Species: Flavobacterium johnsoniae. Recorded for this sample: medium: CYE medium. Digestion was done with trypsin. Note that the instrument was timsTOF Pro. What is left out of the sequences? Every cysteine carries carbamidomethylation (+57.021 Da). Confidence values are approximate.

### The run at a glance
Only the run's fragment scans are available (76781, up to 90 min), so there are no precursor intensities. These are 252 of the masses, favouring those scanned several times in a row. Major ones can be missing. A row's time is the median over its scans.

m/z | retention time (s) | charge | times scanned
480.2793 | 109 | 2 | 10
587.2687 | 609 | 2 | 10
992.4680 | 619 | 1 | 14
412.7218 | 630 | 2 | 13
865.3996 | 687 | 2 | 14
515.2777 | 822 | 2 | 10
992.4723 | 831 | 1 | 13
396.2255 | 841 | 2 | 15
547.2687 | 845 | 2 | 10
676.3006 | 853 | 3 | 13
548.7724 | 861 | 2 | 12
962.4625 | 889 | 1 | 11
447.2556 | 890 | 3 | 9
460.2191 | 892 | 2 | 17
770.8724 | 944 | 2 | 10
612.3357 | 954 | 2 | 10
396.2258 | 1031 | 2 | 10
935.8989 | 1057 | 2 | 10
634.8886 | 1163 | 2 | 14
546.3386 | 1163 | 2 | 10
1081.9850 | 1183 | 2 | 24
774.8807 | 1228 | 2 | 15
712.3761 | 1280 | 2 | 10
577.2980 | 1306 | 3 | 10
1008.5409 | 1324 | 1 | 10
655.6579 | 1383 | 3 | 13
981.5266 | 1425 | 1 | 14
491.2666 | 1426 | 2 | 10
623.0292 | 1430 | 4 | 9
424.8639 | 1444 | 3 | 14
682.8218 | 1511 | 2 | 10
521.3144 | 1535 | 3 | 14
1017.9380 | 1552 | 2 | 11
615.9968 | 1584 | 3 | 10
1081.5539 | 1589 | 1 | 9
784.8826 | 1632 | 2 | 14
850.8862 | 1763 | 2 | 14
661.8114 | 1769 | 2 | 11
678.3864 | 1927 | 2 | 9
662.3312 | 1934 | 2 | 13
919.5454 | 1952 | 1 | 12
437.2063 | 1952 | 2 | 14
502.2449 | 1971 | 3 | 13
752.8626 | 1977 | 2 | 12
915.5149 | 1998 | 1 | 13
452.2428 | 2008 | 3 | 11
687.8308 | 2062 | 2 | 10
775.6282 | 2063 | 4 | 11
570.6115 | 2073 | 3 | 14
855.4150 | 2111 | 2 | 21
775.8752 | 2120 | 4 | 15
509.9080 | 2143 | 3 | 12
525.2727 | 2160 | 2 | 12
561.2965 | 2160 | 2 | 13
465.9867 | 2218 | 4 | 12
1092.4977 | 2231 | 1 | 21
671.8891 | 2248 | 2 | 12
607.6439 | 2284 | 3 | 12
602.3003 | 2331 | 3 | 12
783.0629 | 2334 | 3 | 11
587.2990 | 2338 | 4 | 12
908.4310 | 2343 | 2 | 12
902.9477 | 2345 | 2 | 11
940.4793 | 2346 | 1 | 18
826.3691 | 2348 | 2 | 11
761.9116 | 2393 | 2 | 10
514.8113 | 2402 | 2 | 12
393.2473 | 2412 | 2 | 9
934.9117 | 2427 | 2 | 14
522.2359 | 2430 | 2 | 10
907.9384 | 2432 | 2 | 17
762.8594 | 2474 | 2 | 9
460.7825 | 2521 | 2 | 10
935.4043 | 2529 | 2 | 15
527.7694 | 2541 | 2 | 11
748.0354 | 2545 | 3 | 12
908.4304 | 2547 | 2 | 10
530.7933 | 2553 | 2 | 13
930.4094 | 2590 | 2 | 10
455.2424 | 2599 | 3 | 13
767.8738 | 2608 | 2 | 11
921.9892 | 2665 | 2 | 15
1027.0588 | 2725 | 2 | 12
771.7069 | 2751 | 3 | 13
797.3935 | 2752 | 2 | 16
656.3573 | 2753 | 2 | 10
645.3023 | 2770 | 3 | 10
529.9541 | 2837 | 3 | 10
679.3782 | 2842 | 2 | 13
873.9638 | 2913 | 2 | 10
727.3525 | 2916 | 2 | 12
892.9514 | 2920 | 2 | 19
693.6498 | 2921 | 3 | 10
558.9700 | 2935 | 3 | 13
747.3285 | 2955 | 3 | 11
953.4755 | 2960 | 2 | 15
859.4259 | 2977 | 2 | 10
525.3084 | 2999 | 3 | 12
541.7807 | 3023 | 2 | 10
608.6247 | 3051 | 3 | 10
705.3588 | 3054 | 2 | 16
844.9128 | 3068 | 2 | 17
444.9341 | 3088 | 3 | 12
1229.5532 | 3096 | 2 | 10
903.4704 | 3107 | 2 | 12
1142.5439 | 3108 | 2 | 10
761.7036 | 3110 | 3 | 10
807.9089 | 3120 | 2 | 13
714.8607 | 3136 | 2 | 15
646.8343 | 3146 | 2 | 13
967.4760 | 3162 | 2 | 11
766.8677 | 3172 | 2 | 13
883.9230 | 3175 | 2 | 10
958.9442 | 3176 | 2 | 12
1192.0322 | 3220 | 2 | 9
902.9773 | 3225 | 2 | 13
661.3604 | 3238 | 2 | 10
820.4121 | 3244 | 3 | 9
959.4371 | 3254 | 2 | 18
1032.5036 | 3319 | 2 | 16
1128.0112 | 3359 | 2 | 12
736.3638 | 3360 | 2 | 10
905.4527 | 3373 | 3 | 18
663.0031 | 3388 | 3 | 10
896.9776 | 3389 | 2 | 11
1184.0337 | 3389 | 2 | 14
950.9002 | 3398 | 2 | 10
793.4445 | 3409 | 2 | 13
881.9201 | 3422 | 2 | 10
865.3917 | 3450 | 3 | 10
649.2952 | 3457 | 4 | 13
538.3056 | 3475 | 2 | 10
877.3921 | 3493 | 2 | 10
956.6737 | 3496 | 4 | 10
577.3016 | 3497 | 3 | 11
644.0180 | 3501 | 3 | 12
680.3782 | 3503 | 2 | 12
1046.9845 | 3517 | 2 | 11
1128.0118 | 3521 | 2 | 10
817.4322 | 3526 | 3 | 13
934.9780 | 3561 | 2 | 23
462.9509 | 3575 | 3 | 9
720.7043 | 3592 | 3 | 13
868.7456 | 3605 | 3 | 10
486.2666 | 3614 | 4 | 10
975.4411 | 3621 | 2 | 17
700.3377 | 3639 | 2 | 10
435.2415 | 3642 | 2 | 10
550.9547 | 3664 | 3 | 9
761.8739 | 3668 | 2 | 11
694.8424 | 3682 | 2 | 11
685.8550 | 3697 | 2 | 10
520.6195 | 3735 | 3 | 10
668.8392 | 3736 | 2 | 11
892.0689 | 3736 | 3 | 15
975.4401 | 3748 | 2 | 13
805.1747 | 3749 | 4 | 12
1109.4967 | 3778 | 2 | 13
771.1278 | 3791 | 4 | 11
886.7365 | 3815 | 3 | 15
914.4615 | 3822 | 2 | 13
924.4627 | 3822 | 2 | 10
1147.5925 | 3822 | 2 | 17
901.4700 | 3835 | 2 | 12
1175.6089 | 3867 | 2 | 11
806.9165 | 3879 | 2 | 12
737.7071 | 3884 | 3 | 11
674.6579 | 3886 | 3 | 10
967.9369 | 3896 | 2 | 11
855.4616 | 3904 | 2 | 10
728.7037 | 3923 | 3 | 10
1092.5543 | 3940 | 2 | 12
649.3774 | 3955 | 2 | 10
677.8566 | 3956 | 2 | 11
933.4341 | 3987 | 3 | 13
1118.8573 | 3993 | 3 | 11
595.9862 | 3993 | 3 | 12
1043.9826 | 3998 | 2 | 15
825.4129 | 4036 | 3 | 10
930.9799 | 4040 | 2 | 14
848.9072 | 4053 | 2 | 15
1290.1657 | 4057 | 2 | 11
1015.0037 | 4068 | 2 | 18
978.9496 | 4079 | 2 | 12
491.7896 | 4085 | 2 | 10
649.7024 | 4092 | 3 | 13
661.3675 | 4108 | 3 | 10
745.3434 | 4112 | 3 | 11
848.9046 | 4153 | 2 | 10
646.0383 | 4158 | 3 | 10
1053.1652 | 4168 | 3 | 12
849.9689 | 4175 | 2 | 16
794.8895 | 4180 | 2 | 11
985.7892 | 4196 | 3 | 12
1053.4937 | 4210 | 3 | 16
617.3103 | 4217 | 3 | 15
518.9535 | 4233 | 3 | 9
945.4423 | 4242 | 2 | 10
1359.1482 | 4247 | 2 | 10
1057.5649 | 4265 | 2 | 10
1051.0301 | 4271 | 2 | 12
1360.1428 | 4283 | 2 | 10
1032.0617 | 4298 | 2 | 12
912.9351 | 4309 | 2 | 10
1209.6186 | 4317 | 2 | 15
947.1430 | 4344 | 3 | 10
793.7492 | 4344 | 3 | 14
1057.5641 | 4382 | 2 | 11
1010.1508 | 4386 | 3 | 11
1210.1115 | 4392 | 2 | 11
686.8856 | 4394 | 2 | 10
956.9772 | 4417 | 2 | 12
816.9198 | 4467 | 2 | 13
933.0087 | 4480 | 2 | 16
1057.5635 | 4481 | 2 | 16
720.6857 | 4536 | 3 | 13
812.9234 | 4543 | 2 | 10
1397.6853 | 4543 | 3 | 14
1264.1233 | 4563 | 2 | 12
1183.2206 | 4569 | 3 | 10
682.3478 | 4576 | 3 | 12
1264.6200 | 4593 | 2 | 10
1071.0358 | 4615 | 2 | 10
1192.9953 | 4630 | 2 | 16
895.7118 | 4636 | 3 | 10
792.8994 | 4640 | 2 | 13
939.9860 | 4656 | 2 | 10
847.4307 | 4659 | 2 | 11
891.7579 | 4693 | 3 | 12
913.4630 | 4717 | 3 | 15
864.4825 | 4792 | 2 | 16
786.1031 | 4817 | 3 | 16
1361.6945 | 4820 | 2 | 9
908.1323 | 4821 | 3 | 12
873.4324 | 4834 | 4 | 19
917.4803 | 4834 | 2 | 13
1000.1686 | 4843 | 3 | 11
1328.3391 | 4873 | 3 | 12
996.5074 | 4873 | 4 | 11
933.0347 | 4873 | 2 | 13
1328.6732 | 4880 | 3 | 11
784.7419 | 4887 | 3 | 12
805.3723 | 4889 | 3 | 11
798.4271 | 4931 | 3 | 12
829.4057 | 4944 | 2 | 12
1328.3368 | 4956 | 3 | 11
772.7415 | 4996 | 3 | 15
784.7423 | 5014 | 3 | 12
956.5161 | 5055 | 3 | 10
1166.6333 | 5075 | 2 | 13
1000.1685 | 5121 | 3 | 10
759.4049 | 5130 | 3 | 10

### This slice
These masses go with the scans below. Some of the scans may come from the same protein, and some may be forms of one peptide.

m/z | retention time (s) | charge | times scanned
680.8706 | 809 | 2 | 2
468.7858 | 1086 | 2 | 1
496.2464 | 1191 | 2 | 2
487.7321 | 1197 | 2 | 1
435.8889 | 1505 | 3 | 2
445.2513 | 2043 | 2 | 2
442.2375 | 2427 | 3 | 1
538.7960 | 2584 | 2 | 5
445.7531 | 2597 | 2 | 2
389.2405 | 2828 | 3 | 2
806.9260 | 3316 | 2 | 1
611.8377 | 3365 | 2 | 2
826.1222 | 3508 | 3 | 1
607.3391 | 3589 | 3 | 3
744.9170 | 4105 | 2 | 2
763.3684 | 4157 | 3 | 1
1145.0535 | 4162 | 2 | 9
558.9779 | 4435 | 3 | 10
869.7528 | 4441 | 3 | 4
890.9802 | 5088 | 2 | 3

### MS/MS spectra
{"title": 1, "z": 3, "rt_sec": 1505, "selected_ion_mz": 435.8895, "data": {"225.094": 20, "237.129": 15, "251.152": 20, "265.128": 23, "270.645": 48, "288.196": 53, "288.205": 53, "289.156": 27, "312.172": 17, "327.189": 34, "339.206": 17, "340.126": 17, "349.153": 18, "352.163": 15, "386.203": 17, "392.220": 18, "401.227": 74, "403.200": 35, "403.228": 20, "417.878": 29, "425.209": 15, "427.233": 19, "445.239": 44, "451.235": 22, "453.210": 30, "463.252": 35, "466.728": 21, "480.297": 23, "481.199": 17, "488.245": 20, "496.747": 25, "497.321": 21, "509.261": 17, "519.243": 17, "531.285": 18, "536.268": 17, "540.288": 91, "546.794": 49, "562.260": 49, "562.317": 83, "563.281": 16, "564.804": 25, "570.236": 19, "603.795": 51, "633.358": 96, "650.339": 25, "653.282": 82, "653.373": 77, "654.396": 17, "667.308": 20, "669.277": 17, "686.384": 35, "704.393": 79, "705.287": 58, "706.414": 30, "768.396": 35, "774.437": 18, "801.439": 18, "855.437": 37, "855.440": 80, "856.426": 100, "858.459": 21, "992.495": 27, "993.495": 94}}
ID: VDVHSDLHDIR, 0.99
Fragment ions: 540.288 [y4], 653.282 [b6], 653.373 [y5], 288.205 [y2], 603.795 [y10^2], 270.645 [y4^2], 855.437 [y7], 768.396 [y6], 327.189 [y5^2], 453.210 [int(HSDL)], 992.495 [y8], 496.747 [y8^2], 451.235 [b4], 488.245 [y8-NH3^2], 403.228 [y3], 340.126 [int(HSD)], 481.199 [int(DLHD)], 386.203 [y3-NH3], 352.163 [int(DVH)]

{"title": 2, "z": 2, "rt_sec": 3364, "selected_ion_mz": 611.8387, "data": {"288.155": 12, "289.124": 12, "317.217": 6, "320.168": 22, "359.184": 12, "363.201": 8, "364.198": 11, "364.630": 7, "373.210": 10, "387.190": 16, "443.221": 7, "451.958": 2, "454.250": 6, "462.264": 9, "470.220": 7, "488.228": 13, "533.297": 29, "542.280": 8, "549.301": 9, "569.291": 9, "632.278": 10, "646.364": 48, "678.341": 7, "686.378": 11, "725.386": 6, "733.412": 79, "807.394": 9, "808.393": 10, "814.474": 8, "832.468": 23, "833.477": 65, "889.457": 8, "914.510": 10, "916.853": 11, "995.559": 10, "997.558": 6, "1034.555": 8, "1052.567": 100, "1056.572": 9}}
ID: AVGYVSITDAVK, 0.99
Fragment ions: 1052.567 [y10], 733.412 [y7], 533.297 [y5], 832.468 [y8], 387.190 [int(TDAV)], 995.559 [y9], 814.474 [y8-H2O], 1034.555 [y10-H2O], 317.217 [y3]

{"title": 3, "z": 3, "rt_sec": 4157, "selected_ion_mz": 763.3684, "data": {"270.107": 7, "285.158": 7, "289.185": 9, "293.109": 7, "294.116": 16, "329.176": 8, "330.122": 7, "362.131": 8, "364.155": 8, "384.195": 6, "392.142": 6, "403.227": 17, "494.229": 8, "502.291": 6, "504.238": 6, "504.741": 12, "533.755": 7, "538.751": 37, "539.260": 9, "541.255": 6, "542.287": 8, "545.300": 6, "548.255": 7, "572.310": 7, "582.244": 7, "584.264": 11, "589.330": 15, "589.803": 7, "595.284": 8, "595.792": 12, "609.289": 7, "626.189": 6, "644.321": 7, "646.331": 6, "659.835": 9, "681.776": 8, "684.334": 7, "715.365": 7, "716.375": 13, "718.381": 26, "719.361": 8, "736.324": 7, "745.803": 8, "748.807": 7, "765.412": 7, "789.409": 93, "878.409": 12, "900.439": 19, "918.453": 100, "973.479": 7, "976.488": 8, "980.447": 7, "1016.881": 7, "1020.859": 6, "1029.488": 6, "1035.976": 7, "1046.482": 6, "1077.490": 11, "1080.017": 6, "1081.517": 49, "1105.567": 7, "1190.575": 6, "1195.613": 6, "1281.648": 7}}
ID: IQSSIDAYESLYEAESVNAAK, 0.99
Fragment ions: 918.453 [y9], 789.409 [y8], 1081.517 [y10], 718.381 [y7], 900.439 [y9-H2O], 403.227 [y4], 589.330 [y6], 878.409 [b8], 1077.490 [b10-NH3], 289.185 [y3], 329.176 [b3], 715.365 [b7], 980.447 [y18^2], 1281.648 [y12], 572.310 [y6-NH3], 293.109 [int(YE)], 644.321 [b6], 541.255 [y10^2], 502.291 [y5], 1190.575 [b11-NH3]

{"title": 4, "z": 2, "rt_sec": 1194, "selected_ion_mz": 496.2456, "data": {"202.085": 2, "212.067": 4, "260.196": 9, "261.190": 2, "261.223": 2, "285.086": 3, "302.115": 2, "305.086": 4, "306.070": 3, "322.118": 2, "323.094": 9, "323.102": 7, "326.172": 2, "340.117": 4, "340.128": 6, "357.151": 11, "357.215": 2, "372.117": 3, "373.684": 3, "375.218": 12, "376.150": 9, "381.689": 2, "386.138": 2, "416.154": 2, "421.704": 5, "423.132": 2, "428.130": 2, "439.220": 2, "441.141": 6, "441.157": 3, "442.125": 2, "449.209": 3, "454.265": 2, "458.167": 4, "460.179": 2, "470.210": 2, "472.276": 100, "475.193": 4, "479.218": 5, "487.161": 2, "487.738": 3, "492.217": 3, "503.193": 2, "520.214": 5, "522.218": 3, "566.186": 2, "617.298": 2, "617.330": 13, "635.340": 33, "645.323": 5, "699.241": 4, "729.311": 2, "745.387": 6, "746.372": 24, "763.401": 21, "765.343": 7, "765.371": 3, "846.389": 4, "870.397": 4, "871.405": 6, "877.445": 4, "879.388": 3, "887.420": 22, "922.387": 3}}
ID: NNQYPDLK, 0.99
Fragment ions: 472.276 [y4], 635.340 [y5], 746.372 [y6-NH3], 763.401 [y6], 617.330 [y5-H2O], 375.218 [y3], 357.151 [b3], 260.196 [y2], 376.150 [int(YPD)], 340.128 [b3-NH3], 745.387 [y6-H2O], 520.214 [b4], 877.445 [y7], 212.067 [b2-NH3], 487.738 [parent-NH3^2], 373.684 [y6-NH3^2], 492.217 [a4], 439.220 [y7^2], 454.265 [y4-H2O], 357.215 [y3-H2O], 503.193 [b4-NH3], 326.172 [int(PDL)]

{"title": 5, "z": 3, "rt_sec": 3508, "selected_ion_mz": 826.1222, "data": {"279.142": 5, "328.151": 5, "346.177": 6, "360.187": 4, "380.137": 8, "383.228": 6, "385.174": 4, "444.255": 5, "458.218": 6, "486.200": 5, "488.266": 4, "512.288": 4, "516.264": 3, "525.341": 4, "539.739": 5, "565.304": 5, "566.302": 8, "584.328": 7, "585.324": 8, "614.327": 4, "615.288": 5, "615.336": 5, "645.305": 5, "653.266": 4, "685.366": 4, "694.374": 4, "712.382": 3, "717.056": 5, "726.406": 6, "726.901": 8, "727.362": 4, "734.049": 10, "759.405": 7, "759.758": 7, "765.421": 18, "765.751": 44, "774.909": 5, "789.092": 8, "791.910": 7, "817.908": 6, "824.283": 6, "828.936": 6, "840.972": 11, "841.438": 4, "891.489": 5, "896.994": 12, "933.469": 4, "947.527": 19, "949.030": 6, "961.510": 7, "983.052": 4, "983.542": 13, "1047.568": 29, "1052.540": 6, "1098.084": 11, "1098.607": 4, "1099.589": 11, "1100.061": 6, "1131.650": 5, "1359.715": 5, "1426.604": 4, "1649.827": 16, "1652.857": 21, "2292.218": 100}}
ID: LAPTEATLVENGNDKVISIHNIK, 0.90
Fragment ions: 2292.218 [y21], 1047.568 [y19^2], 1652.857 [b16], 947.527 [y17^2], 983.542 [b19^2], 896.994 [y16^2], 1098.084 [y20^2], 726.901 [y13^2 isotope], 726.406 [y13^2], 1100.061 [b21-H2O^2], 817.908 [b16-H2O^2], 383.228 [b4], 328.151 [int(PTE)], 565.304 [b6-H2O], 983.052 [y18^2]

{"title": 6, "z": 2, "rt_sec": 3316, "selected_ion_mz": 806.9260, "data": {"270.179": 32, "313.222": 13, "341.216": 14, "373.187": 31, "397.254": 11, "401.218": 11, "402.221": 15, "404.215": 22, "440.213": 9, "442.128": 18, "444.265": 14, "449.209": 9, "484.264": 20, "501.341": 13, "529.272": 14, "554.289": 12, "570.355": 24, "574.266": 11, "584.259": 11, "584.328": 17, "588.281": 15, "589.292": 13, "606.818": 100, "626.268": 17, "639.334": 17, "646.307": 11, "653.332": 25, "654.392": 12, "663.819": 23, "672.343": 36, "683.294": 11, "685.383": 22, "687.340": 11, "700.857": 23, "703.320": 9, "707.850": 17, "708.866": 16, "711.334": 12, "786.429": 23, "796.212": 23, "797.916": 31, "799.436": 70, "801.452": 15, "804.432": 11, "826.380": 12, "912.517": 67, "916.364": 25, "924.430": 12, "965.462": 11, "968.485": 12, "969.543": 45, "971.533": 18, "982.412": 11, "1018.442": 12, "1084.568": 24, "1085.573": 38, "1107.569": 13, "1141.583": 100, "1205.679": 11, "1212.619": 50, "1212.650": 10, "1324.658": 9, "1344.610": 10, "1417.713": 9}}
ID: VVAMAGDGINDAPALAK, 0.99
Fragment ions: 606.818 [y13^2], 1141.583 [y12], 799.436 [y8], 912.517 [y9], 1212.619 [y13], 969.543 [y10], 672.343 [y14^2], 270.179 [b3], 373.187 [int(VAMA)], 797.916 [parent-H2O^2], 1084.568 [y11], 570.355 [y6], 663.819 [y14-NH3^2], 685.383 [y7], 707.850 [y15^2], 529.272 [b6], 313.222 [y3-H2O], 401.218 [b4]

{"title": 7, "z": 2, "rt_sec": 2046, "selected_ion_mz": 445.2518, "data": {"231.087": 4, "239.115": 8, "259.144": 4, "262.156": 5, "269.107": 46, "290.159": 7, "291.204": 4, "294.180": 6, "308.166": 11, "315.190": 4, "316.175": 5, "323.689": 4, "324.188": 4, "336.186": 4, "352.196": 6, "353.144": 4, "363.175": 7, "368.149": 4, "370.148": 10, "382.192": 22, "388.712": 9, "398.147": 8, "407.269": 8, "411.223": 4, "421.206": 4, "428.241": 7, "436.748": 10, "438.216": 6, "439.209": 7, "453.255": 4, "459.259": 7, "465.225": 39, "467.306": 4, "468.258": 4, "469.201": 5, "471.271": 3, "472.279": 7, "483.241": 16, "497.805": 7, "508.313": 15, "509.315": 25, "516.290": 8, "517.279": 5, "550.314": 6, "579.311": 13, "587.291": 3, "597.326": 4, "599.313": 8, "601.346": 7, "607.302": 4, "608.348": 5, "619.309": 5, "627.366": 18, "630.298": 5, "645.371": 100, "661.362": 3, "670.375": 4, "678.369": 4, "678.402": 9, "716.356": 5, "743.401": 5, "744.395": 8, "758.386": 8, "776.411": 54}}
ID: LMHTIFK, 0.99
Fragment ions: 645.371 [y5], 776.411 [y6], 269.107 [int(MH)], 465.225 [b4-H2O], 382.192 [b3], 627.366 [y5-H2O], 483.241 [b4], 508.313 [y4], 388.712 [y6^2], 239.115 [int(HT)], 407.269 [y3], 294.180 [y2], 743.401 [b6]

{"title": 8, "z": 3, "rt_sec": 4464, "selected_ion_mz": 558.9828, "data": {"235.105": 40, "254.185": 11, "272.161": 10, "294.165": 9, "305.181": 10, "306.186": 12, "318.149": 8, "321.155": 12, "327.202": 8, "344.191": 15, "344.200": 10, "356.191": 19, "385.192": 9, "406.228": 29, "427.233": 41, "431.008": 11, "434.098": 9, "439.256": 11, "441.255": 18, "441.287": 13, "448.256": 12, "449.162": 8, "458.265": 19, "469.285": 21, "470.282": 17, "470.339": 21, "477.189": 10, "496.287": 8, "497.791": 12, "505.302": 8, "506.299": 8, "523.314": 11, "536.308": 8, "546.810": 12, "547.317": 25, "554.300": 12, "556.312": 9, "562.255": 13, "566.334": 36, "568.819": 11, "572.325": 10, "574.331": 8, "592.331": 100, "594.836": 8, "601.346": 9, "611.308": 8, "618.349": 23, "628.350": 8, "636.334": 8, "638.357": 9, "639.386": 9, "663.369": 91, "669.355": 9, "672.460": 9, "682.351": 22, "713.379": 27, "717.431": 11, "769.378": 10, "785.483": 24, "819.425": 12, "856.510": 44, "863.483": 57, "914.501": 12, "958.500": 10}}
ID: INQIPFVTVASVTTGK, 0.99
Fragment ions: 592.331 [y6], 663.369 [y7], 863.483 [y9], 566.334 [b5], 406.228 [y4], 469.285 [b4], 356.191 [b3], 546.810 [y11-NH3^2], 272.161 [int(TVA)], 305.181 [y3], 344.200 [int(PFV)], 505.302 [y5], 574.331 [y6-H2O], 594.836 [y12-H2O^2]
Another precursor seems to contribute: RPELDAYLVATSIAR/3 at m/z 558.98, with 496.287 [b4], 547.317 [y5], 682.351 [b6], 717.431 [y7], 958.500 [b8]

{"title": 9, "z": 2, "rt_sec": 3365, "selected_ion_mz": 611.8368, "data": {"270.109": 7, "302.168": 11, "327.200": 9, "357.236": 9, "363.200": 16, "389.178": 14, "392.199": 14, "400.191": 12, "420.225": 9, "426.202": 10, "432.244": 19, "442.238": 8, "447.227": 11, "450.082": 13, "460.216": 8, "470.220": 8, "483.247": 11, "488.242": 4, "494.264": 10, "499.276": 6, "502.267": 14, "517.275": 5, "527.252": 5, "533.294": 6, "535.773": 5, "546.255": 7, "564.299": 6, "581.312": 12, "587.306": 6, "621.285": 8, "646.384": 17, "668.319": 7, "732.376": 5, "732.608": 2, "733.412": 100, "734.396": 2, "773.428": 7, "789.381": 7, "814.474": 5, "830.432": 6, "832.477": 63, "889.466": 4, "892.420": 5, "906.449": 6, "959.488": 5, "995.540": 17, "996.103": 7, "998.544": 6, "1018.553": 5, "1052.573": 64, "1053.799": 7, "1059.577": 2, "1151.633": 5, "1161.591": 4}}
Same precursor as scan 2 and at about the same time. Shared peaks include scan 2's y5, y7, y8, y9 and y10.
ID: AVGYVSITDAVK, 0.99
Fragment ions: 733.412 [y7], 1052.573 [y10], 832.477 [y8], 432.244 [y4], 646.384 [y6], 995.540 [y9], 773.428 [b8-H2O], 906.449 [b9], 533.294 [y5], 959.488 [b10-H2O], 1151.633 [y11], 814.474 [y8-H2O]

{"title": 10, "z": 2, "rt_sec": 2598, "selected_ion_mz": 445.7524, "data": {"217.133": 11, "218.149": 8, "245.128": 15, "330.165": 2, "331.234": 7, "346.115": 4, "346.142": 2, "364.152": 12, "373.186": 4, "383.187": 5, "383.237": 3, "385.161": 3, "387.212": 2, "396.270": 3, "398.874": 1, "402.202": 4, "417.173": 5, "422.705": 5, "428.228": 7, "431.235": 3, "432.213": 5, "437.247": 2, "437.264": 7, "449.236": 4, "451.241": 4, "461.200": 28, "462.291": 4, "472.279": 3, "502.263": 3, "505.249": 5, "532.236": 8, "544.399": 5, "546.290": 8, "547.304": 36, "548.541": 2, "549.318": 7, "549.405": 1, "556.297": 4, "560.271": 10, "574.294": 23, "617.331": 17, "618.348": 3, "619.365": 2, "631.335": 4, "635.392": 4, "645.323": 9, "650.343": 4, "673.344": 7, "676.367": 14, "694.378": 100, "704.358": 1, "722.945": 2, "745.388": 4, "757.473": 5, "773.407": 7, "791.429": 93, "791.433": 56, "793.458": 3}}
ID: VPFTDIAK, 0.99
Fragment ions: 694.378 [y6], 791.429 [y7], 547.304 [y5], 461.200 [int(PFTD)], 245.128 [int(PF)], 676.367 [y6-H2O], 364.152 [int(FTD)], 217.133 [int(PF-CO)], 560.271 [b5], 645.323 [int(PFTDIA)], 218.149 [y2], 773.407 [y7-H2O], 331.234 [y3], 673.344 [b6], 330.165 [int(TDI)], 387.212 [y7-H2O^2], 346.142 [int(FTD-H2O)]

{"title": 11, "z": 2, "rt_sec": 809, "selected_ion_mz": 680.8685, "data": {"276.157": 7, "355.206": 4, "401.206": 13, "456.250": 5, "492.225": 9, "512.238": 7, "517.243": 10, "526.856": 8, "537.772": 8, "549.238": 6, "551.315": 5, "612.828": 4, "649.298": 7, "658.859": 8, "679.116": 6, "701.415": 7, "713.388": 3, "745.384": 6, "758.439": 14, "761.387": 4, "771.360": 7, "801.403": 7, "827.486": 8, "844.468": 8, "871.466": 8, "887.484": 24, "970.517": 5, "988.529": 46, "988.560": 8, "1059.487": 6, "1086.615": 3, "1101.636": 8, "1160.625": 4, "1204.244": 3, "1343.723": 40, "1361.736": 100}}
ID: TGTITEGKPTVEK, 0.99
Fragment ions: 988.529 [y9], 887.484 [y8], 758.439 [y7], 401.206 [int(ITEG)], 1101.636 [y10], 276.157 [y2], 701.415 [y6], 551.315 [y10^2], 970.517 [y9-H2O], 456.250 [b5-H2O]

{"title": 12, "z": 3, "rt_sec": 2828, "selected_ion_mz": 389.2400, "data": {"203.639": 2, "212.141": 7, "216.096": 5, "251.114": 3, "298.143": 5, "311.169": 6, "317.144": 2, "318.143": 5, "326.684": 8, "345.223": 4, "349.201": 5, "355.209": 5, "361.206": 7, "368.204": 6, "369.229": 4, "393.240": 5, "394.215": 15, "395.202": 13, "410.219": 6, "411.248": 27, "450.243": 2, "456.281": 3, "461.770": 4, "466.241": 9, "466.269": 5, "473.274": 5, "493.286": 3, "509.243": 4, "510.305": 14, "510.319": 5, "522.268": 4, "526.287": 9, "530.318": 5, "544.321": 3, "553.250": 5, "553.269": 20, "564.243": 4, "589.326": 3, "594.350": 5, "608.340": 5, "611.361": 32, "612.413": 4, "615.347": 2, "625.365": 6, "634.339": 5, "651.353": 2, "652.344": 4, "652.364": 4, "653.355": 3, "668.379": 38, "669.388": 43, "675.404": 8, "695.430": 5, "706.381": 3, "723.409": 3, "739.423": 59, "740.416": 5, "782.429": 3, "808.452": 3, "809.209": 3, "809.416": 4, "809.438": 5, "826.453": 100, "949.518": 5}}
ID: LLISAGTVHVR, 0.99
Fragment ions: 826.453 [y8], 739.423 [y7], 668.379 [y6], 611.361 [y5], 411.248 [y3], 394.215 [y3-NH3], 395.202 [int(GTVH)], 361.206 [y7-H2O^2], 510.319 [y4], 809.416 [y8-NH3], 808.452 [y8-H2O], 493.286 [y4-NH3], 317.144 [int(SAGT)], 651.353 [y6-NH3]

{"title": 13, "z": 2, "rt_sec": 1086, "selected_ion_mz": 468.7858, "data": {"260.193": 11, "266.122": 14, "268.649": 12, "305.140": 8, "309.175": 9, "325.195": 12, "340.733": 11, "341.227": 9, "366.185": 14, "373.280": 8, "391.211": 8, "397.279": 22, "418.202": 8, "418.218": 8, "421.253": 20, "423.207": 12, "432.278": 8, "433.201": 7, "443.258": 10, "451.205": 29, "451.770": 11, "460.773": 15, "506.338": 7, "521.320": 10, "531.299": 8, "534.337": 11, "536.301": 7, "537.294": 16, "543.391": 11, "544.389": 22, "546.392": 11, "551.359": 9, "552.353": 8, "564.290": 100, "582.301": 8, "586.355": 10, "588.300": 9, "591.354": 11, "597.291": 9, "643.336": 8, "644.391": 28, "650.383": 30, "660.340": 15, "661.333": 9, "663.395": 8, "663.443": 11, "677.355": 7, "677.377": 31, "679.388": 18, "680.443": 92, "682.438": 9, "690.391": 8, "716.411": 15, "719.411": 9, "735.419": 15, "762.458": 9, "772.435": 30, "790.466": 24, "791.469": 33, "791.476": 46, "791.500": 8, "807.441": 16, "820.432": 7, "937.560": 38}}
ID: GAQHGILIK, 0.99
Fragment ions: 564.290 [b6], 680.443 [y6], 791.476 [y7-NH3], 677.377 [b7], 772.435 [b8-H2O], 451.205 [b5], 790.466 [b8], 397.279 [int(GILI)], 421.253 [int(HGIL)], 660.340 [b7-NH3], 260.193 [y2], 543.391 [y5], 762.458 [a8], 373.280 [y3], 433.201 [b5-H2O]

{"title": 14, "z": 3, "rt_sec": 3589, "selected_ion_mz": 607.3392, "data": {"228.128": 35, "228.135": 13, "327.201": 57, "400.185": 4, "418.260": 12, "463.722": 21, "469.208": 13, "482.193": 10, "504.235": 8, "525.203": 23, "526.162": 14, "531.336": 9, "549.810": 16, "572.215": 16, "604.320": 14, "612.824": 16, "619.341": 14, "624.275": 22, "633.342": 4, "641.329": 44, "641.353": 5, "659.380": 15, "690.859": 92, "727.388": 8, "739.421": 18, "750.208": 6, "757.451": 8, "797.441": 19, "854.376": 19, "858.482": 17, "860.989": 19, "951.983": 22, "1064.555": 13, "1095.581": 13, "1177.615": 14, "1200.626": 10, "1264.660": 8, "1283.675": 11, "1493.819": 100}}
ID: NLVIVGENSHVQIIER, 0.90
Fragment ions: 1493.819 [y13], 690.859 [y12^2], 327.201 [b3], 641.329 [y11^2], 612.824 [y10^2], 228.135 [b2], 1095.581 [y9], 757.451 [y6], 641.353 [y5-NH3]

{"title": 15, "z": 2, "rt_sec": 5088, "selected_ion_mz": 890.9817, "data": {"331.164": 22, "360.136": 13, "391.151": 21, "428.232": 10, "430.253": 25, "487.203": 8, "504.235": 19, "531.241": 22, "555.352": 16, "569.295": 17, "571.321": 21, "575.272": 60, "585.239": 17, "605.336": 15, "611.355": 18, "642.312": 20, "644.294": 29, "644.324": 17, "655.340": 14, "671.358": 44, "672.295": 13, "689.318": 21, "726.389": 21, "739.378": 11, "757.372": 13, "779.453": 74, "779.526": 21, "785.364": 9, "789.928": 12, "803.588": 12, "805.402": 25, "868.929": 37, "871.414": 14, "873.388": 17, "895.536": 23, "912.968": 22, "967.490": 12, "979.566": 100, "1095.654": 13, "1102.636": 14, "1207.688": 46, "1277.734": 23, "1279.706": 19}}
ID: AMLGMANLSLPIFAGFK, 0.90
Fragment ions: 979.566 [y9], 779.453 [y7], 575.272 [b6], 1277.734 [y12], 689.318 [b7], 504.235 [b5], 871.414 [b9-H2O], 672.295 [b7-NH3], 785.364 [b8-NH3]

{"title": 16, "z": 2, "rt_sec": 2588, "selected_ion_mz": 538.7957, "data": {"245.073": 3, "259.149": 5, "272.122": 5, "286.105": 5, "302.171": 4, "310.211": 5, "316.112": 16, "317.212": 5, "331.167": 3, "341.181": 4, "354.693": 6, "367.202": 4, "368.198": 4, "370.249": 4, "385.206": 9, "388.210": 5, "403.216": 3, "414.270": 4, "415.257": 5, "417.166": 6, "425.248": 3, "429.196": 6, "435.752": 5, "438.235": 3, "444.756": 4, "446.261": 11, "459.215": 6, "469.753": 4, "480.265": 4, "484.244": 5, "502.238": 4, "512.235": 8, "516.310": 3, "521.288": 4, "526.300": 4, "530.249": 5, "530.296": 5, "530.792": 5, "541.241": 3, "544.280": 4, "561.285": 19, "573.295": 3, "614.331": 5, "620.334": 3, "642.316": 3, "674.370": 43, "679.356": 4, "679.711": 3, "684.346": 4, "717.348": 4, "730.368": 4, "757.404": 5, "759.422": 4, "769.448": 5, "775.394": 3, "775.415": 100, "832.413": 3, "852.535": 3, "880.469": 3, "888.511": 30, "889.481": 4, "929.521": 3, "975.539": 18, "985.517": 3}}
ID: TSLTLDEAVK, 0.99
Fragment ions: 775.415 [y7], 674.370 [y6], 888.511 [y8], 561.285 [y5], 975.539 [y9], 316.112 [int(DEA)], 446.261 [y4], 385.206 [b4-H2O], 429.196 [int(LDEA)], 415.257 [int(SLTL)], 757.404 [y7-H2O], 435.752 [y8-H2O^2], 388.210 [y7^2], 302.171 [b3], 444.756 [y8^2], 403.216 [b4], 516.310 [b5]

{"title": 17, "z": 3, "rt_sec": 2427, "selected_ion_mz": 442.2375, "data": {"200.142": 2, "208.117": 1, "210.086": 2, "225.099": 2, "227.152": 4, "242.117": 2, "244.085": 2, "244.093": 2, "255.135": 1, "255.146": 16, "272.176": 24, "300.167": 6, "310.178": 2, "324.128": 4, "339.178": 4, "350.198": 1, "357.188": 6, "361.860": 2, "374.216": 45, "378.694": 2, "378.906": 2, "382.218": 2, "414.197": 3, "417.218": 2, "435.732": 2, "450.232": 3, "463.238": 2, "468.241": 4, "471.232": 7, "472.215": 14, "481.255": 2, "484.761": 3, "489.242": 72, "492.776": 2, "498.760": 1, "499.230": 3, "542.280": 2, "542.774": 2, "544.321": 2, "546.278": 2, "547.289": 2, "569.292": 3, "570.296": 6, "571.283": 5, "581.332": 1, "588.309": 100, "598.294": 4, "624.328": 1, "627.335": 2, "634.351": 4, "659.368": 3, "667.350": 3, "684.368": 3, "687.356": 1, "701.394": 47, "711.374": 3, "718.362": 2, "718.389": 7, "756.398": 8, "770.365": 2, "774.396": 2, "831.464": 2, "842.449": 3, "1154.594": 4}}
ID: AVADHLHLSSFK, 0.90
Fragment ions: 718.389 [y6], 468.241 [y4], 1154.594 [y10], 569.292 [y10-NH3^2], 450.232 [y4-H2O], 484.761 [y8^2], 627.335 [y11^2], 831.464 [y7], 542.280 [y9^2], 581.332 [y5]

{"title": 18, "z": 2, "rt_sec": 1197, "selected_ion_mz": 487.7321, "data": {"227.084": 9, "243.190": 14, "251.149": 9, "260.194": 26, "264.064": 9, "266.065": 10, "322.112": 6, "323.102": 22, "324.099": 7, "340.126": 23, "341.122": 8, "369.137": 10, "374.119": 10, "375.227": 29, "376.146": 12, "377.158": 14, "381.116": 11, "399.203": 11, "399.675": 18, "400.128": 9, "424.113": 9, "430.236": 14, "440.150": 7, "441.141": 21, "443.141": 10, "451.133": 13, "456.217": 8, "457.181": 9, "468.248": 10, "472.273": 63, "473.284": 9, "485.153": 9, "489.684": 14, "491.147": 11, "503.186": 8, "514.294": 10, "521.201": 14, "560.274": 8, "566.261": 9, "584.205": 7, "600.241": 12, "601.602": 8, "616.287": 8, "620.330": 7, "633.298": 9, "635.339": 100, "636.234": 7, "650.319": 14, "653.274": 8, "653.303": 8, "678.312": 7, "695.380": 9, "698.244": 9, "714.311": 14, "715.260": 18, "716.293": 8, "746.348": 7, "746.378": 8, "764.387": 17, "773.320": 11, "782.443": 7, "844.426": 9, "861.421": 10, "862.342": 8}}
ID: N(-nh3)NQYPDLK, 0.20; or NN(-nh3)QYPDLK, 0.20; or NNQ(-nh3)YPDLK, 0.10; or other, 0.50
Fragment ions for the leading candidate: 635.339 [y5], 472.273 [y4], 375.227 [y3], 260.194 [y2], 340.126 [b3], 323.102 [b3-NH3], 715.260 [b6], 600.241 [b5], 376.146 [int(YPD)], 698.244 [b6-NH3], 503.186 [b4], 746.378 [y6-NH3], 322.112 [b3-H2O]

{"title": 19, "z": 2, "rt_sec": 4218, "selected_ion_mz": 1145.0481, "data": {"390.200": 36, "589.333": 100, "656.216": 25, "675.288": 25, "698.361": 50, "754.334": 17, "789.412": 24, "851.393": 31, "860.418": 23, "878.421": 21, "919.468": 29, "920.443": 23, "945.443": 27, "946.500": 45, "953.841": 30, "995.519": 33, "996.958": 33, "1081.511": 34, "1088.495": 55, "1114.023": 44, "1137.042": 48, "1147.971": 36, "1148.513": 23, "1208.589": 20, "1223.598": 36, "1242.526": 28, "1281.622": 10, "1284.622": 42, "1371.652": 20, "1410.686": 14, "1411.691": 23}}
ID: IQSSIDAYESLYEAESVNAAK isolated at M+1, 0.80; or IQ(deam)SSIDAYESLYEAESVNAAK, 0.05; or other, 0.15
Fragment ions for the leading candidate: 589.333 [y6], 1081.511 [y10], 789.412 [y8], 860.418 [b8-H2O], 1411.691 [y13 isotope], 878.421 [b8], 1410.686 [y13], 1281.622 [y12]

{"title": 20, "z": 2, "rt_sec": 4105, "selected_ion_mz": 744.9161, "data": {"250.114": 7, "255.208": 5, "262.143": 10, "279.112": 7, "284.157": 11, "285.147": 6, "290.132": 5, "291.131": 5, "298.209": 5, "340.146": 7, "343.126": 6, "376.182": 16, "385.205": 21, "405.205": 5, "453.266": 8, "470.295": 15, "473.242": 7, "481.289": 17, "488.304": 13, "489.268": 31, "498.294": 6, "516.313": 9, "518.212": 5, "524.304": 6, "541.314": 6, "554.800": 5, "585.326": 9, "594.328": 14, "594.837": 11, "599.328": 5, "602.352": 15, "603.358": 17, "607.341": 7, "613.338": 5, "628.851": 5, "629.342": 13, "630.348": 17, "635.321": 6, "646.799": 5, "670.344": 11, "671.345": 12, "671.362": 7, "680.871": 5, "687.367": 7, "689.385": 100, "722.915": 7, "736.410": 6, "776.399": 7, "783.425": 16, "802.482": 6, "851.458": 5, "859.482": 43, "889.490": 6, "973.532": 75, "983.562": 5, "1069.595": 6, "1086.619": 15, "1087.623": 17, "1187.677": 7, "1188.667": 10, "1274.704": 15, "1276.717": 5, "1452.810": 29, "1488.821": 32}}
ID: LTSTLNGISILNDK, 0.99
Fragment ions: 689.385 [y6], 973.532 [y9], 859.482 [y8], 489.268 [y4], 385.205 [b4-H2O], 1087.623 [y10 isotope], 630.348 [b6], 783.425 [b8-NH3], 376.182 [y3], 1086.619 [y10], 1274.704 [y12], 602.352 [y5], 594.328 [y11^2], 629.342 [y12-NH3^2], 670.344 [b7-NH3], 284.157 [b3-H2O], 262.143 [y2], 585.326 [y5-NH3], 671.362 [y6-H2O], 1187.677 [y11], 687.367 [b7], 736.410 [parent-NH3^2], 802.482 [y7], 1069.595 [y10-NH3], 498.294 [b5-H2O], 628.851 [y12-H2O^2]

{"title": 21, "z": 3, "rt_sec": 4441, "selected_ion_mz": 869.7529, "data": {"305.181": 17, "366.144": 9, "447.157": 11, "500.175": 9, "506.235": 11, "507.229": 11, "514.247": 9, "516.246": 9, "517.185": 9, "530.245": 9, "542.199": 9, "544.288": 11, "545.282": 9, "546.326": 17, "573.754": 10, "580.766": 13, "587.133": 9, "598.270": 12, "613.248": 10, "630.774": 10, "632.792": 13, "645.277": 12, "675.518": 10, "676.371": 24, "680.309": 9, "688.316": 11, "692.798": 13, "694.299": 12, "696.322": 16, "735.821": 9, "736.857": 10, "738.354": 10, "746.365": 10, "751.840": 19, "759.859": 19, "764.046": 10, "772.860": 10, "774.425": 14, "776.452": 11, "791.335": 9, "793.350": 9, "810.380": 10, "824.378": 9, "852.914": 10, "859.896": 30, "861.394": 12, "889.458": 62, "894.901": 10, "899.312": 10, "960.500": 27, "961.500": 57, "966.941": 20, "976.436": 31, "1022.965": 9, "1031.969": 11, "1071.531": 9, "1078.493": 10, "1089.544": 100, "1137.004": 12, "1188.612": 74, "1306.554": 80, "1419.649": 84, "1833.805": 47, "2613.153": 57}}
ID: DKFDNGLADTNDLVEADVEQLSAK, 0.90
Fragment ions: 1089.544 [y10], 1419.649 [b13], 1306.554 [b12], 1188.612 [y11], 889.458 [y8], 1833.805 [b17], 976.436 [b9], 859.896 [b16^2], 960.500 [y9], 966.941 [b18^2], 759.859 [b14^2], 305.181 [y3], 546.326 [y5], 774.425 [y7], 861.394 [b8], 645.277 [b12-NH3^2], 824.378 [b15^2], 1022.965 [b19-NH3^2], 1071.531 [y10-H2O], 530.245 [b10-H2O^2], 545.282 [y10^2]

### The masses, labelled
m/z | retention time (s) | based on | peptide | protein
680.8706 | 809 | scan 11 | TGTITEGKPTVEK | Cu2+-exporting ATPase (A0A1M5KQH5)
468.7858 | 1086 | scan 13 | GAQHGILIK | Cu2+-exporting ATPase (A0A1M5KQH5)
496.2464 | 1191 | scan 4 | NNQYPDLK | Outer membrane protein TolC (A0A1M5JCZ8)
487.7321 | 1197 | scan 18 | N(-nh3)NQYPDLK (only a guess) | Outer membrane protein TolC (A0A1M5JCZ8), if the peptide is right
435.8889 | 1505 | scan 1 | VDVHSDLHDIR | Iron-regulated ABC transporter permease protein SufD (A0A1M5H9W3)
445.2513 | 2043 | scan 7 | LMHTIFK | Transcriptional regulator (A0A1B2U4Y1)
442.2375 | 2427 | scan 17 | AVADHLHLSSFK | Cu2+-exporting ATPase (A0A1M5KQH5)
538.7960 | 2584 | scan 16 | TSLTLDEAVK | Outer membrane protein TolC (A0A1M5JCZ8)
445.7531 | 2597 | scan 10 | VPFTDIAK | Transcriptional regulator (A0A1B2U4Y1)
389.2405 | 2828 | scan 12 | LLISAGTVHVR | Transcriptional regulator (A0A1B2U4Y1)
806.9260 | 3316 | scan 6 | VVAMAGDGINDAPALAK | Cu2+-exporting ATPase (A0A1M5KQH5)
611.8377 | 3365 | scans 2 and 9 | AVGYVSITDAVK | Cu2+-exporting ATPase (A0A1M5KQH5)
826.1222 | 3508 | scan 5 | LAPTEATLVENGNDKVISIHNIK | Cu2+-exporting ATPase (A0A1M5KQH5)
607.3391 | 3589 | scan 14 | NLVIVGENSHVQIIER | Iron-regulated ABC transporter permease protein SufD (A0A1M5H9W3)
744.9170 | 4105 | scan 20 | LTSTLNGISILNDK | Iron-regulated ABC transporter permease protein SufD (A0A1M5H9W3)
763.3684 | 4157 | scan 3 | IQSSIDAYESLYEAESVNAAK | Outer membrane protein TolC (A0A1M5JCZ8)
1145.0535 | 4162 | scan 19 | IQSSIDAYESLYEAESVNAAK isolated at M+1 (uncertain) | Outer membrane protein TolC (A0A1M5JCZ8)
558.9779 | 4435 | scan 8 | INQIPFVTVASVTTGK | Transcriptional regulator (A0A1B2U4Y1)
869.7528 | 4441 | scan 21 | DKFDNGLADTNDLVEADVEQLSAK | Outer membrane protein TolC (A0A1M5JCZ8)
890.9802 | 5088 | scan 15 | AMLGMANLSLPIFAGFK | Outer membrane protein TolC (A0A1M5JCZ8)

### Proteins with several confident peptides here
- Scans 1, 14 and 20: 3 peptides of Iron-regulated ABC transporter permease protein SufD (SAMN05444388_101762, A0A1M5H9W3). These scans cover residues 18-28, 185-200 and 278-291 of its 438 residues.
- Scans 2, 5, 6, 9, 11, 13 and 17: 6 peptides of Cu2+-exporting ATPase (SAMN05444388_103172, A0A1M5KQH5). These scans cover residues 323-345, 501-509, 528-540, 646-657, 687-698 and 719-735 of its 837 residues.
- Scans 3, 4, 15, 16, 19 and 21: 5 peptides of Outer membrane protein TolC (SAMN05444388_102476, A0A1M5JCZ8). These scans cover residues 25-34, 62-69, 99-136 and 383-406 of its 439 residues. Scan 18 may belong here too.
- Scans 7, 8, 10 and 12: 4 peptides of Transcriptional regulator (BKM63_18305, A0A1B2U4Y1). These scans cover residues 23-30, 32-42, 89-104 and 151-157 of its 159 residues.